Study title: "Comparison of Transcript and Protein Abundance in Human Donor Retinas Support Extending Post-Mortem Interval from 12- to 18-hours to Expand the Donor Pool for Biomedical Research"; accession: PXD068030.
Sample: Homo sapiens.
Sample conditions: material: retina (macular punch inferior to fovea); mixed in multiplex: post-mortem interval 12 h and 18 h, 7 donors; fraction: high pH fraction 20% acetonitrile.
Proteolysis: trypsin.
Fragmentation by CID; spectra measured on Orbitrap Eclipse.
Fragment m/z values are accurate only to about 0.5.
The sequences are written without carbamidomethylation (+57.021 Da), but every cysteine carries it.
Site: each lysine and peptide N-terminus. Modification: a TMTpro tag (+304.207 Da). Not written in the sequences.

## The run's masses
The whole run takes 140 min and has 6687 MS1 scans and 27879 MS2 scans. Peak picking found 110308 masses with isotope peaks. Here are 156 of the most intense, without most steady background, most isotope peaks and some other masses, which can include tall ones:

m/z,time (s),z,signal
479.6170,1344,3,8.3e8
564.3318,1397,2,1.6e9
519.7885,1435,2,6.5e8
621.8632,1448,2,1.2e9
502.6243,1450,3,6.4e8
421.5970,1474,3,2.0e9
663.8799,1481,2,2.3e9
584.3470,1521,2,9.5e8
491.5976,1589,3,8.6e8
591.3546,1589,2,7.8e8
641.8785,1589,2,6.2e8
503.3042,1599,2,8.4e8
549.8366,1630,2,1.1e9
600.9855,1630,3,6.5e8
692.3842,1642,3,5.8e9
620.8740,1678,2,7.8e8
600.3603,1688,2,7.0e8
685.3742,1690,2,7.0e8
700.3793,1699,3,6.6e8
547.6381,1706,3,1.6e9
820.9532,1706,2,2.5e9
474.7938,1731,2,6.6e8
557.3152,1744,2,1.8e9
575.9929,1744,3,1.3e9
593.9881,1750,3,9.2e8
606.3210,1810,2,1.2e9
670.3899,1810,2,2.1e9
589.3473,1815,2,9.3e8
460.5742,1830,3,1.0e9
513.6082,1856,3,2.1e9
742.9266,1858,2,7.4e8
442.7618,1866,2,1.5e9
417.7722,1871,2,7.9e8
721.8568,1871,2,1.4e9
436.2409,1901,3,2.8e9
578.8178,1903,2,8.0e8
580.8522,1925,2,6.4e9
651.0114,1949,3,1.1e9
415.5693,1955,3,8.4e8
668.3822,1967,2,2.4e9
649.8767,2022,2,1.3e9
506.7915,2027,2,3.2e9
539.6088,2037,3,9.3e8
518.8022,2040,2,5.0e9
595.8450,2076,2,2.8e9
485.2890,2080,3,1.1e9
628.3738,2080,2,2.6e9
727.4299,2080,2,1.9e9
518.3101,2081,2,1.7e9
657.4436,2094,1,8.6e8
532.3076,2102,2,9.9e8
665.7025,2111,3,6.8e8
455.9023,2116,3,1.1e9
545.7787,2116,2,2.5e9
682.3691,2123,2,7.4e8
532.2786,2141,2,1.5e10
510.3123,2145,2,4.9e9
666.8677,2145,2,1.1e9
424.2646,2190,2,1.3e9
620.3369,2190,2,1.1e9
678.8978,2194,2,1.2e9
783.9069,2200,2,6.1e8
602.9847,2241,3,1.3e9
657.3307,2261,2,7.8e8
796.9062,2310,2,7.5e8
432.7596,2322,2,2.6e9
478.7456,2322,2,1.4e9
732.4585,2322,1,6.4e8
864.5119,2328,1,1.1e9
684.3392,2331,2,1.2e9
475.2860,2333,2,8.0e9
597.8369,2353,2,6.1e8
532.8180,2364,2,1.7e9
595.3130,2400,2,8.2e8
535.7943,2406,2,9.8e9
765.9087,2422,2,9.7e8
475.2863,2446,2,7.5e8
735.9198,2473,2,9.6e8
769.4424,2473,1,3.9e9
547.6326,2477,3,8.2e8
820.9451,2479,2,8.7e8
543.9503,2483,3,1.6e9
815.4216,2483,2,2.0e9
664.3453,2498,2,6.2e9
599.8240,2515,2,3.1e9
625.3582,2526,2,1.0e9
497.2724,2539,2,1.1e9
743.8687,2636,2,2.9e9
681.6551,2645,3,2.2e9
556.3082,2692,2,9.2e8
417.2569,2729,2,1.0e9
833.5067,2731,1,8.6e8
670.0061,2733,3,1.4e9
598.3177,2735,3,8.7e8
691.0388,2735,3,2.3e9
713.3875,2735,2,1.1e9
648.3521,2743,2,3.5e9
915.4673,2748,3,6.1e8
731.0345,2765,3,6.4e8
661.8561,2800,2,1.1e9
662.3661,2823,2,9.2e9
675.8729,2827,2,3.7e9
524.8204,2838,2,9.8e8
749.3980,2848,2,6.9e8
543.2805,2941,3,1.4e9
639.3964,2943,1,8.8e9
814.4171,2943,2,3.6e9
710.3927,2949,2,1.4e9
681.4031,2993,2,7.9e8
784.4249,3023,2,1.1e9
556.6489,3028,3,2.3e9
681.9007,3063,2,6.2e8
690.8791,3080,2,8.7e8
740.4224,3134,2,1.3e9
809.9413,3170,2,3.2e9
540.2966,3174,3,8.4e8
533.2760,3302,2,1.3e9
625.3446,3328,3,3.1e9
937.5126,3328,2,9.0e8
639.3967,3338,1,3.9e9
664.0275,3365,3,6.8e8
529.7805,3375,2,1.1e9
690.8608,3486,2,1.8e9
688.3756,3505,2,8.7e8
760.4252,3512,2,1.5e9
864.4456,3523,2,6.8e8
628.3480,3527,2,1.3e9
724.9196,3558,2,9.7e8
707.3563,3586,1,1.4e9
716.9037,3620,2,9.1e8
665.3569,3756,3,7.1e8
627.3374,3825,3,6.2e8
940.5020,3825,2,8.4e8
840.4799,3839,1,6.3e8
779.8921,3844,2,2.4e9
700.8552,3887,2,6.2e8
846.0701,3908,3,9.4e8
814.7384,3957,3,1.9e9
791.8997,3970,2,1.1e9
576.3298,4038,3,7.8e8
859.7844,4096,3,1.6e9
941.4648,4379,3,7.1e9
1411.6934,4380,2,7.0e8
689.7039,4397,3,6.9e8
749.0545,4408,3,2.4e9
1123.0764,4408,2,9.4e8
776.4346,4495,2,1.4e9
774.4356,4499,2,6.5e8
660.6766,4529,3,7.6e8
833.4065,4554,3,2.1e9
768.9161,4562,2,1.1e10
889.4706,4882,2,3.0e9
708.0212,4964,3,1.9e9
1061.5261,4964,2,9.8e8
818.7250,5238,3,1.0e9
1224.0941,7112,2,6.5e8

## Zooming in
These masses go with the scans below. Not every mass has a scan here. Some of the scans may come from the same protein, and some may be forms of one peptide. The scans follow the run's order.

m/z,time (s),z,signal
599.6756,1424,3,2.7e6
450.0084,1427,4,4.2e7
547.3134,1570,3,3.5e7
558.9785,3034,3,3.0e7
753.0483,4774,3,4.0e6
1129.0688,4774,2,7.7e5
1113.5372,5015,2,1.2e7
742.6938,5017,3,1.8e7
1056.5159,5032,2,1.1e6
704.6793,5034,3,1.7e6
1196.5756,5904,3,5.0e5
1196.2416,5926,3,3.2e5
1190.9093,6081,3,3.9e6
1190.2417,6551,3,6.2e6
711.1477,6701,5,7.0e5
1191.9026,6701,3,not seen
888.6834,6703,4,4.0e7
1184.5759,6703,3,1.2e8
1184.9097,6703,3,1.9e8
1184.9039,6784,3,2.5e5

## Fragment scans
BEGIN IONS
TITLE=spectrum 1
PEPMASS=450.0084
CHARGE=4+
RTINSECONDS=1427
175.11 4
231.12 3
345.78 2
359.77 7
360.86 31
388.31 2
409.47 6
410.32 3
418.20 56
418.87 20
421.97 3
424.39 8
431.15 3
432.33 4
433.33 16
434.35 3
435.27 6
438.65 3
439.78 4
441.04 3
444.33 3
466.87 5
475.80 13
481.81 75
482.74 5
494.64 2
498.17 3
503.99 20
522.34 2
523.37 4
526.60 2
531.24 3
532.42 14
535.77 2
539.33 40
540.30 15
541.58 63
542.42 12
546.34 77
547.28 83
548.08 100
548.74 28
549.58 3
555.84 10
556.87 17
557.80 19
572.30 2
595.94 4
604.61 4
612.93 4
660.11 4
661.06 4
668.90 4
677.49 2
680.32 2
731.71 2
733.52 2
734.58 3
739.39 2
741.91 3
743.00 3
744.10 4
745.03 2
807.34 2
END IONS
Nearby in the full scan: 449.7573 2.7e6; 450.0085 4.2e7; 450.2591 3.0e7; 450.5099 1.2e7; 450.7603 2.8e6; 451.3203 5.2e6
Leading candidate: RQEEN[Deamidated]DKLR
Est. probability: 0.99
Matched peaks:
| m/z | ion |
|---|---|
| 175.11 | y1 |
| 360.86 | y6 3+ or y3 2+ |
| 418.20 | y4 2+ |
| 424.39 | b4 2+ |
| 433.33 | a1 |
| 475.80 | y5 2+ |
| 481.81 | b5 2+ |
| 503.99 | b7 3+ |
| 539.33 | b6 2+ |
| 668.90 | y8 2+ |

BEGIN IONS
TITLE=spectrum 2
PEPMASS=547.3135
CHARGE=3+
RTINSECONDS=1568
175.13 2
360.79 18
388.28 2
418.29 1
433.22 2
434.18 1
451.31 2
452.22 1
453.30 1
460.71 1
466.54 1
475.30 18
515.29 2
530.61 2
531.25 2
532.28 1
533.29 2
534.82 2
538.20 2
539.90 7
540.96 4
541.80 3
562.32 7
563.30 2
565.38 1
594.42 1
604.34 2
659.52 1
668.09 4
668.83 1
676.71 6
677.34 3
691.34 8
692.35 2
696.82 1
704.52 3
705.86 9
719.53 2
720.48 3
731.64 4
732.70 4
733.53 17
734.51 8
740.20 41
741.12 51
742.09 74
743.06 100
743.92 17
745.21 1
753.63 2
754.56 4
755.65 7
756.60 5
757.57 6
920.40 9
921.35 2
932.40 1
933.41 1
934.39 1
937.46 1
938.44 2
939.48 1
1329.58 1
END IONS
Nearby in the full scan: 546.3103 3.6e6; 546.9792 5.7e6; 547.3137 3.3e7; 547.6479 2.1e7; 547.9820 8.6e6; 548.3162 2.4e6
Leading candidate: QEENDKLR
Est. probability: 0.99
Matched peaks:
| m/z | ion |
|---|---|
| 360.79 | y3 2+ |
| 433.22 | b1 |
| 475.30 | y5 2+ |
| 539.90 | y6 2+ |
| 562.32 | b2 |
| 563.30 | b2 M+1 |
| 604.34 | y7 2+ |
| 668.09 | b6-H2O 2+ |
| 676.71 | b6 2+ |
| 691.34 | b3 |
| 692.35 | b3 M+1 |
| 720.48 | y3 |
| 733.53 | b7 2+ |
| 920.40 | b5 |
| 921.35 | b5 M+1 |

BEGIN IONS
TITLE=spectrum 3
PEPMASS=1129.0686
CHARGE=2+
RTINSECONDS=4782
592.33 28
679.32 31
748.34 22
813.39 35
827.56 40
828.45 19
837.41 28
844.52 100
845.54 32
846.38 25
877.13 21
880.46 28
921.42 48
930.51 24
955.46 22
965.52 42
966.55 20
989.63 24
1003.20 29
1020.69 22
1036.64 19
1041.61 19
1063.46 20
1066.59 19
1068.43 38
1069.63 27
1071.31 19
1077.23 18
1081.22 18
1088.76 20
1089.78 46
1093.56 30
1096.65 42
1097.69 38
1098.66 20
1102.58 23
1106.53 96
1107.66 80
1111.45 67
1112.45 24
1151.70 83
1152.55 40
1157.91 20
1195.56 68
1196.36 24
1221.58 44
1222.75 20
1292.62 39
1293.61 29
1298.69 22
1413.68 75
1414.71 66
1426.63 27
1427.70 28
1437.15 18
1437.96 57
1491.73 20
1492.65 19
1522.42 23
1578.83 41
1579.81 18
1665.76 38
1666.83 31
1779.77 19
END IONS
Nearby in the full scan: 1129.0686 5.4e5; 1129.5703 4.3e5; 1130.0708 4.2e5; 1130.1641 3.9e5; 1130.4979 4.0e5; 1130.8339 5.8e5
Leading candidate: SSLSSAQADFN[Deamidated]QLAELDR
Est. probability: 0.95
Matched peaks:
| m/z | ion |
|---|---|
| 592.33 | b3 |
| 679.32 | b4 |
| 748.34 | b5-H2O |
| 837.41 | b6 |
| 844.52 | y7 |
| 845.54 | y7 M+1 |
| 965.52 | b7 |
| 966.55 | b7 M+1 |
| 1036.64 | b8 |
| 1106.53 | y9 |
| 1107.66 | y9 M+1 |
| 1151.70 | b9 |
| 1152.55 | b9 M+1 |
| 1221.58 | y10 |
| 1222.75 | y10 M+1 |
| 1292.62 | y11 |
| 1293.61 | y11 M+1 |
| 1298.69 | b10 |
| 1413.68 | b11 |
| 1414.71 | b11 M+1 |
| 1491.73 | y13 |
| 1492.65 | y13 M+1 |
| 1578.83 | y14 |
| 1579.81 | y14 M+1 |
| 1665.76 | y15 |
| 1666.83 | y15 M+1 |

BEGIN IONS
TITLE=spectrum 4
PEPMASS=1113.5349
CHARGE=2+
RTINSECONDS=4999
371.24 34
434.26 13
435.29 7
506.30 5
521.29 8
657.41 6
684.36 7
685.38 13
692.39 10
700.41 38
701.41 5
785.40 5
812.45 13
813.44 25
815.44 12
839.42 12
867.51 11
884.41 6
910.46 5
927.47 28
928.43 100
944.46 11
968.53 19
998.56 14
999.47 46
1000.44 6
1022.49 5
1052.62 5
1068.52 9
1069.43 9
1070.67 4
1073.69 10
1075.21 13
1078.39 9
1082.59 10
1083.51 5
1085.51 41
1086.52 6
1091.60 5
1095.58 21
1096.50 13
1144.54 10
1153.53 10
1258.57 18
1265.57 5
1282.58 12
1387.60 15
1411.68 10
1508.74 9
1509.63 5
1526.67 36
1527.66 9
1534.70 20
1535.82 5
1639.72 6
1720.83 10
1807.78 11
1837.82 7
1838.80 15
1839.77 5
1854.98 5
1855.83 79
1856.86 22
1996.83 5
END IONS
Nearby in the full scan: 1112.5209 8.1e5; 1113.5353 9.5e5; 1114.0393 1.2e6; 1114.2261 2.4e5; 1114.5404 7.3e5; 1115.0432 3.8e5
Leading candidate: NSWFENAEEDLTDPVR
Est. probability: 0.99
Matched peaks:
| m/z | ion |
|---|---|
| 371.24 | y3 |
| 506.30 | b2 |
| 685.38 | y12-H2O 2+ |
| 692.39 | b3 |
| 700.41 | y6 |
| 701.41 | y6 M+1 |
| 815.44 | y7 |
| 839.42 | b4 |
| 927.47 | y8-NH3 |
| 944.46 | y8 |
| 968.53 | b5 |
| 1073.69 | y9 |
| 1082.59 | b6 |
| 1083.51 | b6 M+1 |
| 1144.54 | y10 |
| 1153.53 | b7 |
| 1258.57 | y11 |
| 1265.57 | b8-NH3 |
| 1282.58 | b8 |
| 1387.60 | y12 |
| 1411.68 | b9 |
| 1508.74 | b10-H2O |
| 1526.67 | b10 |
| 1527.66 | b10 M+1 |
| 1534.70 | y13 |
| 1535.82 | y13 M+1 |
| 1639.72 | b11 |
| 1720.83 | y14 |
| 1807.78 | y15 |
| 1837.82 | b13-H2O |
| 1838.80 | b13-NH3 |
| 1839.77 | b13-NH3 M+1 |
| 1855.83 | b13 |
| 1856.86 | b13 M+1 |

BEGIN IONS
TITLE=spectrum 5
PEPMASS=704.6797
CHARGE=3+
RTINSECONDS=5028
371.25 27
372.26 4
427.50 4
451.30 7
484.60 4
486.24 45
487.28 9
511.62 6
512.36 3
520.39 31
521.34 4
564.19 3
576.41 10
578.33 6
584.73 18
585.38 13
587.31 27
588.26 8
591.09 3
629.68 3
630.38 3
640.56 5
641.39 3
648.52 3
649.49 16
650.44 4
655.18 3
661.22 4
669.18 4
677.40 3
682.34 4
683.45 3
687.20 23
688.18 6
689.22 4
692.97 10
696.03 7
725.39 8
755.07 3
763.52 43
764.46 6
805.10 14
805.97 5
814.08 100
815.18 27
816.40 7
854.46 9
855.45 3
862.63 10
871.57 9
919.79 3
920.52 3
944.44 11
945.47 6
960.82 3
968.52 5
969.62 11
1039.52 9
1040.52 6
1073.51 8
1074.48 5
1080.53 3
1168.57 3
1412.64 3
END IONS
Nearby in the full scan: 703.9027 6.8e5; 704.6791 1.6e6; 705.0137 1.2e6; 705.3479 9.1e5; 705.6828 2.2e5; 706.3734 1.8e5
Compared with scan 4, the neutral mass is about 114.04 Da lighter. Shared peaks include scan 4's y3, y8 and y9. Shifted by that mass: scan 4's b3 to 578.33 (b2 here), b4 to 725.39 (b3 here), b5 to 854.46 (b4 here), b6 to 968.52 (b5 here), b7 to 1039.52 (b6 here).
Leading candidate: SWFENAEEDLTDPVR
Est. probability: 0.99
Matched peaks:
| m/z | ion |
|---|---|
| 371.25 | y3 |
| 372.26 | y3 M+1 |
| 486.24 | y4 |
| 487.28 | y4 M+1 |
| 520.39 | b6 2+ |
| 578.33 | b2 |
| 584.73 | b7 2+ |
| 587.31 | y5 |
| 588.26 | y5 M+1 |
| 649.49 | b8 2+ |
| 682.34 | y6-H2O |
| 725.39 | b3 |
| 763.52 | b10 2+ |
| 805.10 | b11-H2O 2+ |
| 814.08 | b11 2+ |
| 854.46 | b4 |
| 855.45 | b4 M+1 |
| 862.63 | b12-H2O 2+ |
| 871.57 | b12 2+ |
| 944.44 | y8 |
| 945.47 | y8 M+1 |
| 968.52 | b5 |
| 969.62 | b14 2+ |
| 1039.52 | b6 |
| 1040.52 | b6 M+1 |
| 1073.51 | y9 |
| 1074.48 | y9 M+1 |
| 1168.57 | b7 |
| 1412.64 | b9 |

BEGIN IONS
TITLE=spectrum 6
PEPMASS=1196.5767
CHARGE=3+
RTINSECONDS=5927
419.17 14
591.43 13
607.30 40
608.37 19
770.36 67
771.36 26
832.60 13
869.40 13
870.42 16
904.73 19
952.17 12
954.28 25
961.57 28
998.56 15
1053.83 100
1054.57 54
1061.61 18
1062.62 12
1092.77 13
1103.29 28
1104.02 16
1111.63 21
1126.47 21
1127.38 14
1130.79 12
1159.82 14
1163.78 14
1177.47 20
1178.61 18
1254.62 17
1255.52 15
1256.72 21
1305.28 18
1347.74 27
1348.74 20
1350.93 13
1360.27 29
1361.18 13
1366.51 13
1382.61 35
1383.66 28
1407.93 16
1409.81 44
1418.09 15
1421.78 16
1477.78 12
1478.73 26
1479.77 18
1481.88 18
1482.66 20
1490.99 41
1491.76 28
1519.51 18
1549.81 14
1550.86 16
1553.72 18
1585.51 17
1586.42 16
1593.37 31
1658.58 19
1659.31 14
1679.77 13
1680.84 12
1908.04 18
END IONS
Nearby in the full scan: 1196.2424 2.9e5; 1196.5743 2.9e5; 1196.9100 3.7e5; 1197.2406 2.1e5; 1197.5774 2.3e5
Leading candidate: VAEDLESEGLMAEEVQAVQQQEVYGMM[Oxidation]PR with an M+1 precursor
Est. probability: 0.55
Runners-up: VAEDLESEGLMAEEVQAVQQQEVYGM[Oxidation]MPR with an M+1 precursor (0.20); VAEDLESEGLMAEEVQAVQQQEVYGMMP[Oxidation]R with an M+1 precursor (0.10); VAEDLESEGLMAEEVQAVQQ[Deamidated]QEVYGMM[Oxidation]PR (0.05)
Matched peaks for the first candidate:
| m/z | ion |
|---|---|
| 419.17 | y3 |
| 607.30 | y5 |
| 608.37 | y5 M+1 |
| 770.36 | y6 |
| 771.36 | y6 M+1 |
| 832.60 | b5 or y14-NH3 2+ |
| 869.40 | y7 |
| 904.73 | b14 2+ |
| 961.57 | b6 |
| 998.56 | y8 |
| 1053.83 | b17 2+ |
| 1103.29 | b18 2+ |
| 1111.63 | y19-H2O 2+ |
| 1126.47 | y9 |
| 1127.38 | y9 M+1 |
| 1177.47 | b8 or y20 2+ |
| 1254.62 | y10 |
| 1255.52 | y10 M+1 |
| 1347.74 | b10 |
| 1348.74 | b10 M+1 |
| 1382.61 | y11 |
| 1383.66 | y11 M+1 |
| 1478.73 | b11 |
| 1479.77 | b11 M+1 |
| 1481.88 | b24-H2O 2+ or y12 |
| 1490.99 | b24 2+ |
| 1519.51 | b25 2+ |
| 1549.81 | b12 |
| 1550.86 | b12 M+1 |
| 1658.58 | b27 2+ |

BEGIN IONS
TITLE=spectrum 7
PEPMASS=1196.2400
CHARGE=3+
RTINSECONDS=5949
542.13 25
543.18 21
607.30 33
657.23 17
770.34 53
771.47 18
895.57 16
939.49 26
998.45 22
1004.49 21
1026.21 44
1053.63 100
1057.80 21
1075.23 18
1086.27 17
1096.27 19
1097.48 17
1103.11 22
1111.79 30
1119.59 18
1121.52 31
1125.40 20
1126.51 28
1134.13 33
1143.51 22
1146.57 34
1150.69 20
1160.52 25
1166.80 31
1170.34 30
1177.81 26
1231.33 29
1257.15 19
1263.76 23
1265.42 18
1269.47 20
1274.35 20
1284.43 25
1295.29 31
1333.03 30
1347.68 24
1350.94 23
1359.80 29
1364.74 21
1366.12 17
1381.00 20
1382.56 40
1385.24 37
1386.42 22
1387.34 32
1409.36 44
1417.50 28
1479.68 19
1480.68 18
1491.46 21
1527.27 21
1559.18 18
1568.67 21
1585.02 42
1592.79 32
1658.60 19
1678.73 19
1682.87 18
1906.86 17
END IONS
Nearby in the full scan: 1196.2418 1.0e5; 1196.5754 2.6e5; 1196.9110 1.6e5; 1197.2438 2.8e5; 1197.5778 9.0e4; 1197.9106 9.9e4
Leading candidate: VAEDLESEGLMAEEVQAVQQQEVYGM[Oxidation]MPR
Est. probability: 0.55
Runners-up: VAEDLESEGLMAEEVQAVQQQEVYGMM[Oxidation]PR (0.35)
Matched peaks for the first candidate:
| m/z | ion |
|---|---|
| 607.30 | y5 |
| 770.34 | y6 |
| 771.47 | y6 M+1 |
| 895.57 | b14-H2O 2+ |
| 998.45 | y8 |
| 1053.63 | b17 2+ |
| 1103.11 | b18 2+ |
| 1126.51 | y9 |
| 1166.80 | b19 2+ |
| 1231.33 | b20 2+ |
| 1295.29 | b21 2+ |
| 1347.68 | b10 |
| 1359.80 | b22 2+ |
| 1382.56 | y11 |
| 1409.36 | b23 2+ |
| 1658.60 | b27 2+ |
| 1678.73 | b13 |
| 1906.86 | b15 |

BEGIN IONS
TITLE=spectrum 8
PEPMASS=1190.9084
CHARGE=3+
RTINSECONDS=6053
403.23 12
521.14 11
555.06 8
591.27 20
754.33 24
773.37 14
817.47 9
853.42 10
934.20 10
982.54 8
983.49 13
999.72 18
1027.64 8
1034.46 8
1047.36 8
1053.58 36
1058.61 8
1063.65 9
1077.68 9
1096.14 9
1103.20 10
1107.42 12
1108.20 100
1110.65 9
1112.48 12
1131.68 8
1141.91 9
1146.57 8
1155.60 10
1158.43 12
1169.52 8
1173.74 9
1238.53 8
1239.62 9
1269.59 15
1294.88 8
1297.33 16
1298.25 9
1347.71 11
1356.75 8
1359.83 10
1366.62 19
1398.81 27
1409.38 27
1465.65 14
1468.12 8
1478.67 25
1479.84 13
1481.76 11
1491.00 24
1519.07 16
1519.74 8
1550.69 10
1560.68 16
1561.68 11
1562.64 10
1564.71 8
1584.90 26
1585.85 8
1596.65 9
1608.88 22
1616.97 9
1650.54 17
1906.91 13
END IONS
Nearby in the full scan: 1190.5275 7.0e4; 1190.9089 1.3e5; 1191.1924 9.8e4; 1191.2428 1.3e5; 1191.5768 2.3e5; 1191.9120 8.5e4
Leading candidate: VAEDLESEGLMAEEVQAVQQQEVYGMMPR
Est. probability: 0.90
Matched peaks:
| m/z | ion |
|---|---|
| 403.23 | y3 |
| 591.27 | y5 |
| 754.33 | y6 |
| 853.42 | y7 |
| 982.54 | y8 |
| 1047.36 | y18 2+ |
| 1053.58 | b17 2+ |
| 1103.20 | b18 2+ |
| 1112.48 | y19 2+ |
| 1169.52 | y20 2+ |
| 1238.53 | y10 |
| 1347.71 | b10 |
| 1359.83 | b22 2+ |
| 1366.62 | y11 |
| 1409.38 | b23 2+ |
| 1465.65 | y12 |
| 1478.67 | b11 |
| 1479.84 | b11 M+1 |
| 1481.76 | b24-H2O 2+ |
| 1491.00 | b24 2+ |
| 1584.90 | b26 2+ |
| 1650.54 | b27 2+ |
| 1906.91 | b15 |

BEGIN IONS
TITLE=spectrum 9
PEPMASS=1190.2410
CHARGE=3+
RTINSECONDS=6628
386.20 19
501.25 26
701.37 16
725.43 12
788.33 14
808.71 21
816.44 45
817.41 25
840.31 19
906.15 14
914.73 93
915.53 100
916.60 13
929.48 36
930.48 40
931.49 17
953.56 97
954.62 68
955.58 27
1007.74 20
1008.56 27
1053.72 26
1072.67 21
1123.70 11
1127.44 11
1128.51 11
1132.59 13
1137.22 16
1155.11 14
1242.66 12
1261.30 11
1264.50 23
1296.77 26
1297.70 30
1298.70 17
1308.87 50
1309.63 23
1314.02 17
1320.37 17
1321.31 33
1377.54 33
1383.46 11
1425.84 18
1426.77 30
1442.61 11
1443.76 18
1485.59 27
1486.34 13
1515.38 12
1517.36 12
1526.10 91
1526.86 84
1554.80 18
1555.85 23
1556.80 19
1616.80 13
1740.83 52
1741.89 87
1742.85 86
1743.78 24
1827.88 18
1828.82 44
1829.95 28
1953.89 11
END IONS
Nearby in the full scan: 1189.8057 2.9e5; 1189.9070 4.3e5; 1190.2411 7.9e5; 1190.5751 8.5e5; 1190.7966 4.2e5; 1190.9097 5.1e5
Leading candidate: SLGYDLPM[Oxidation]VEEGEPDPEFEAILDTVDPNR with an M+1 precursor
Est. probability: 0.55
Matched peaks:
| m/z | ion |
|---|---|
| 386.20 | y3 |
| 501.25 | y4 |
| 701.37 | y6 |
| 725.43 | b4 |
| 808.71 | y14 2+ |
| 816.44 | y7 |
| 817.41 | y7 M+1 |
| 840.31 | b5 |
| 914.73 | y16 2+ |
| 929.48 | y8 |
| 953.56 | b6 |
| 954.62 | b6 M+1 |
| 1007.74 | y18 2+ |
| 1242.66 | y11 |
| 1296.77 | b9 |
| 1320.37 | b21 2+ |
| 1425.84 | b10 |
| 1554.80 | b11 |
| 1740.83 | b13 |
| 1827.88 | y16 |

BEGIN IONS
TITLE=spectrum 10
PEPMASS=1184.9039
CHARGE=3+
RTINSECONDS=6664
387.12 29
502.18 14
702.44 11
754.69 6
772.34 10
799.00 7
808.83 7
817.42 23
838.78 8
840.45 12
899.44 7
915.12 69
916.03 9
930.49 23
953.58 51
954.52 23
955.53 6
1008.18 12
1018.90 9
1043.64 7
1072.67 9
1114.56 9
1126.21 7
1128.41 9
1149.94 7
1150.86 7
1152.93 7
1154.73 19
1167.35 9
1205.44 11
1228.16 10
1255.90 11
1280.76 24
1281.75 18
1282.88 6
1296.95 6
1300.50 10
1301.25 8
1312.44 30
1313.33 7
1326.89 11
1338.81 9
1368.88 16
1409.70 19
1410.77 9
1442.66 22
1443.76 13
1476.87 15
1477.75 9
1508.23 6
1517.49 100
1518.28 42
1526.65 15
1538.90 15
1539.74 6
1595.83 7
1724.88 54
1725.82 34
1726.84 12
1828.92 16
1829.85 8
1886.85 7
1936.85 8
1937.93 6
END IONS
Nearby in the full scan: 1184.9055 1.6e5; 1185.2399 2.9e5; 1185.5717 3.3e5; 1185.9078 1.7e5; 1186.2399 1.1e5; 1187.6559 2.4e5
Leading candidate: SLGYDLPMVEEGEPDPEFEAILDTVDPN[Deamidated]R
Est. probability: 0.95
Matched peaks:
| m/z | ion |
|---|---|
| 387.12 | y3 |
| 502.18 | y4 |
| 702.44 | y6 |
| 808.83 | y14 2+ |
| 817.42 | y7 |
| 840.45 | b5 |
| 915.12 | y16 2+ |
| 930.49 | y8 |
| 953.58 | b6 |
| 954.52 | b6 M+1 |
| 1008.18 | y18 2+ |
| 1043.64 | y9 |
| 1072.67 | y19 2+ |
| 1114.56 | y10 |
| 1255.90 | b20 2+ |
| 1280.76 | b9 |
| 1281.75 | b9 M+1 |
| 1300.50 | y23 2+ |
| 1312.44 | b21 2+ |
| 1368.88 | b22 2+ |
| 1409.70 | b10 |
| 1410.77 | b10 M+1 |
| 1476.87 | b24 2+ |
| 1517.49 | b25-H2O 2+ |
| 1526.65 | b25 2+ |
| 1538.90 | b11 |
| 1539.74 | b11 M+1 |
| 1595.83 | b12 |
| 1724.88 | b13 |
| 1725.82 | b13 M+1 |
| 1828.92 | y16 |
| 1829.85 | y16 M+1 |
| 1936.85 | b15 |
| 1937.93 | b15 M+1 |

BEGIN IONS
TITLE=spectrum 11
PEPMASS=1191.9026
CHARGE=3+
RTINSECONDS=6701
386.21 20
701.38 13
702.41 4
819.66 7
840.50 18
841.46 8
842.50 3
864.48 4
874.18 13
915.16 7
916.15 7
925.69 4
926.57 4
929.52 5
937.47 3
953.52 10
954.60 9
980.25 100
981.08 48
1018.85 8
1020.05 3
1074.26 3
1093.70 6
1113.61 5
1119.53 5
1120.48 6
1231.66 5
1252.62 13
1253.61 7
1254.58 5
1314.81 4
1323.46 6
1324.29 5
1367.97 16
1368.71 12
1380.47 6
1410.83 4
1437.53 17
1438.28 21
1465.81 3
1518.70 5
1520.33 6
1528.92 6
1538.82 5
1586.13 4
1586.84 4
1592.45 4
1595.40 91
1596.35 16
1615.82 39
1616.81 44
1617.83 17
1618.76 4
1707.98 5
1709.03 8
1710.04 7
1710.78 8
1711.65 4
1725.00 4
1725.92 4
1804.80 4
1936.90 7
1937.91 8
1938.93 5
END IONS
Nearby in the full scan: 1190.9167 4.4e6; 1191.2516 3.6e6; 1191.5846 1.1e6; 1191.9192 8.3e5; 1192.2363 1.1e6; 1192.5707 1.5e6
Leading candidate: unidentified

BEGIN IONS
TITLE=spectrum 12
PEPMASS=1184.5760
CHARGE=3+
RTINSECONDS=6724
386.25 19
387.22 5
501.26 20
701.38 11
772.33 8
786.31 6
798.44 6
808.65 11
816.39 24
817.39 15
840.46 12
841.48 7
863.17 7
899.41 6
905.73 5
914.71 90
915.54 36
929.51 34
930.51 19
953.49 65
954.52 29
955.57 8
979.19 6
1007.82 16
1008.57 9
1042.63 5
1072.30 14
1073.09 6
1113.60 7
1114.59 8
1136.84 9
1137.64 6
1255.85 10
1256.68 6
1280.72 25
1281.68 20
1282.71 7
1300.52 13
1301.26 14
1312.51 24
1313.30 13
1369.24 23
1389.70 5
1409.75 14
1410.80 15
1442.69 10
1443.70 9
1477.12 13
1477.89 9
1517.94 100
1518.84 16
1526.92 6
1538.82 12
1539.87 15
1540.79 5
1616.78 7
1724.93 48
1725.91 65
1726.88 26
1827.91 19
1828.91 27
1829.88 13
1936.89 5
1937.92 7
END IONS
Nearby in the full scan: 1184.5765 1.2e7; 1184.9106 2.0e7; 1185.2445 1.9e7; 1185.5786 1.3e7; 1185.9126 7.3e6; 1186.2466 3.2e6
Relative to scan 10, the neutral mass is about 0.98 Da lighter. The peaks in common include that scan's b20 2+, b21 2+, b24 2+, y14 2+, y16 2+, y18 2+, y19 2+ and y23 2+.
Leading candidate: SLGYDLPMVEEGEPDPEFEAILDTVDPNR
Est. probability: 0.99
Matched peaks:
| m/z | ion |
|---|---|
| 386.25 | y3 |
| 387.22 | y3 M+1 |
| 501.26 | y4 |
| 701.38 | y6 |
| 808.65 | y14 2+ |
| 816.39 | y7 |
| 817.39 | y7 M+1 |
| 840.46 | b5 |
| 841.48 | b5 M+1 |
| 914.71 | y16 2+ |
| 929.51 | y8 |
| 930.51 | y8 M+1 |
| 953.49 | b6 |
| 954.52 | b6 M+1 |
| 979.19 | y17 2+ |
| 1007.82 | y18 2+ |
| 1008.57 | b16-H2O 2+ |
| 1042.63 | y9 |
| 1072.30 | y19 2+ |
| 1113.60 | y10 |
| 1136.84 | y20 2+ |
| 1255.85 | b20 2+ |
| 1280.72 | b9 |
| 1281.68 | b9 M+1 |
| 1300.52 | y23 2+ |
| 1312.51 | b21 2+ |
| 1389.70 | y12 |
| 1409.75 | b10 |
| 1410.80 | b10 M+1 |
| 1477.12 | b24 2+ |
| 1538.82 | b11 |
| 1724.93 | b13 |
| 1827.91 | y16 |
| 1936.89 | b15 |
| 1937.92 | b15 M+1 |

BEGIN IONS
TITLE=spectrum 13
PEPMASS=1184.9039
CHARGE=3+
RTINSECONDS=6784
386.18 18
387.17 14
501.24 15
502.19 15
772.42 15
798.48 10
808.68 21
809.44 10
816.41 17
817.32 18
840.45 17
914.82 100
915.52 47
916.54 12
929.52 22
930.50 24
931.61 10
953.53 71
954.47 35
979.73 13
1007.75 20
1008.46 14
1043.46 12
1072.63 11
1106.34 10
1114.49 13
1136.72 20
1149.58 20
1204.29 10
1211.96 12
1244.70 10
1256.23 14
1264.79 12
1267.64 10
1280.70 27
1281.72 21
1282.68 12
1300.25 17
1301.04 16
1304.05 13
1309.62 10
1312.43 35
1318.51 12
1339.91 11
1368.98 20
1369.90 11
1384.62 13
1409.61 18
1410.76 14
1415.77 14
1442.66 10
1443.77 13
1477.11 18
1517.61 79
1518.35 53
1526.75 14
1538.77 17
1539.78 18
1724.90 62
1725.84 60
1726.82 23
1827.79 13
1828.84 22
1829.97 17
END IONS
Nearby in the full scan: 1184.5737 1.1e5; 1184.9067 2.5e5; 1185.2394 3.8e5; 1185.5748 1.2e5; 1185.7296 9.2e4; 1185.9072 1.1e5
Leading candidate: SLGYDLPMVEEGEPDPEFEAILDTVDPN[Deamidated]R
Est. probability: 0.35
Matched peaks:
| m/z | ion |
|---|---|
| 387.17 | y3 |
| 502.19 | y4 |
| 817.32 | y7 |
| 840.45 | b5 |
| 914.82 | y16 2+ |
| 930.50 | y8 |
| 931.61 | y8 M+1 |
| 953.53 | b6 |
| 954.47 | b6 M+1 |
| 979.73 | y17 2+ |
| 1008.46 | y18 2+ or b16-H2O 2+ |
| 1043.46 | y9 |
| 1072.63 | y19 2+ |
| 1114.49 | y10 |
| 1280.70 | b9 |
| 1281.72 | b9 M+1 |
| 1312.43 | b21 2+ |
| 1368.98 | b22 2+ |
| 1409.61 | b10 |
| 1410.76 | b10 M+1 |
| 1517.61 | b25-H2O 2+ |
| 1538.77 | b11 |
| 1539.78 | b11 M+1 |
| 1724.90 | b13 |
| 1725.84 | b13 M+1 |
| 1828.84 | y16 |
| 1829.97 | y16 M+1 |

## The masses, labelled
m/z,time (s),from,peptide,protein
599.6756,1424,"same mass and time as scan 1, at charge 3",RQEEN[Deamidated]DKLR,SPTAN1
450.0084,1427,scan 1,RQEEN[Deamidated]DKLR,SPTAN1
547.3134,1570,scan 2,QEENDKLR,SPTAN1
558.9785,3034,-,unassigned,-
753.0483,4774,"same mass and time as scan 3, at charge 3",SSLSSAQADFN[Deamidated]QLAELDR,SPTAN1
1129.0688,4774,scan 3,SSLSSAQADFN[Deamidated]QLAELDR,SPTAN1
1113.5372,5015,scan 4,NSWFENAEEDLTDPVR,SPTAN1
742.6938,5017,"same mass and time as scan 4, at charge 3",NSWFENAEEDLTDPVR,SPTAN1
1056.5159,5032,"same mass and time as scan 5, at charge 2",SWFENAEEDLTDPVR,SPTAN1
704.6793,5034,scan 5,SWFENAEEDLTDPVR,SPTAN1
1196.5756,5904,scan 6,VAEDLESEGLMAEEVQAVQQQEVYGMM[Oxidation]PR with an M+1 precursor (modification uncertain),SPTAN1
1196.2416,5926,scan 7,VAEDLESEGLMAEEVQAVQQQEVYGM[Oxidation]MPR (site uncertain),SPTAN1
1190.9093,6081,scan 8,VAEDLESEGLMAEEVQAVQQQEVYGMMPR,SPTAN1
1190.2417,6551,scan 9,SLGYDLPM[Oxidation]VEEGEPDPEFEAILDTVDPNR with an M+1 precursor (uncertain),"SPTAN1, if the peptide is right"
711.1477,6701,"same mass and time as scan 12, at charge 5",SLGYDLPMVEEGEPDPEFEAILDTVDPNR,SPTAN1
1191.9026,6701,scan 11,unassigned,-
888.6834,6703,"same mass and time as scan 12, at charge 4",SLGYDLPMVEEGEPDPEFEAILDTVDPNR,SPTAN1
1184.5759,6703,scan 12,SLGYDLPMVEEGEPDPEFEAILDTVDPNR,SPTAN1
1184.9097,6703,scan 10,SLGYDLPMVEEGEPDPEFEAILDTVDPN[Deamidated]R,SPTAN1
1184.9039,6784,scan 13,SLGYDLPMVEEGEPDPEFEAILDTVDPN[Deamidated]R (only a guess),"SPTAN1, if the peptide is right"

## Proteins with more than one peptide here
- Scans 1, 2, 3, 4, 5, 6, 7, 8, 10 and 12: 7 peptides of Spectrin alpha chain, non-erythrocytic 1 (SPTAN1, Q13813). These scans cover residues 1153-1181, 2104-2119, 2138-2155, 2199-2207 and 2354-2382 of its 2472 residues. Scans 9 and 13 may belong here too.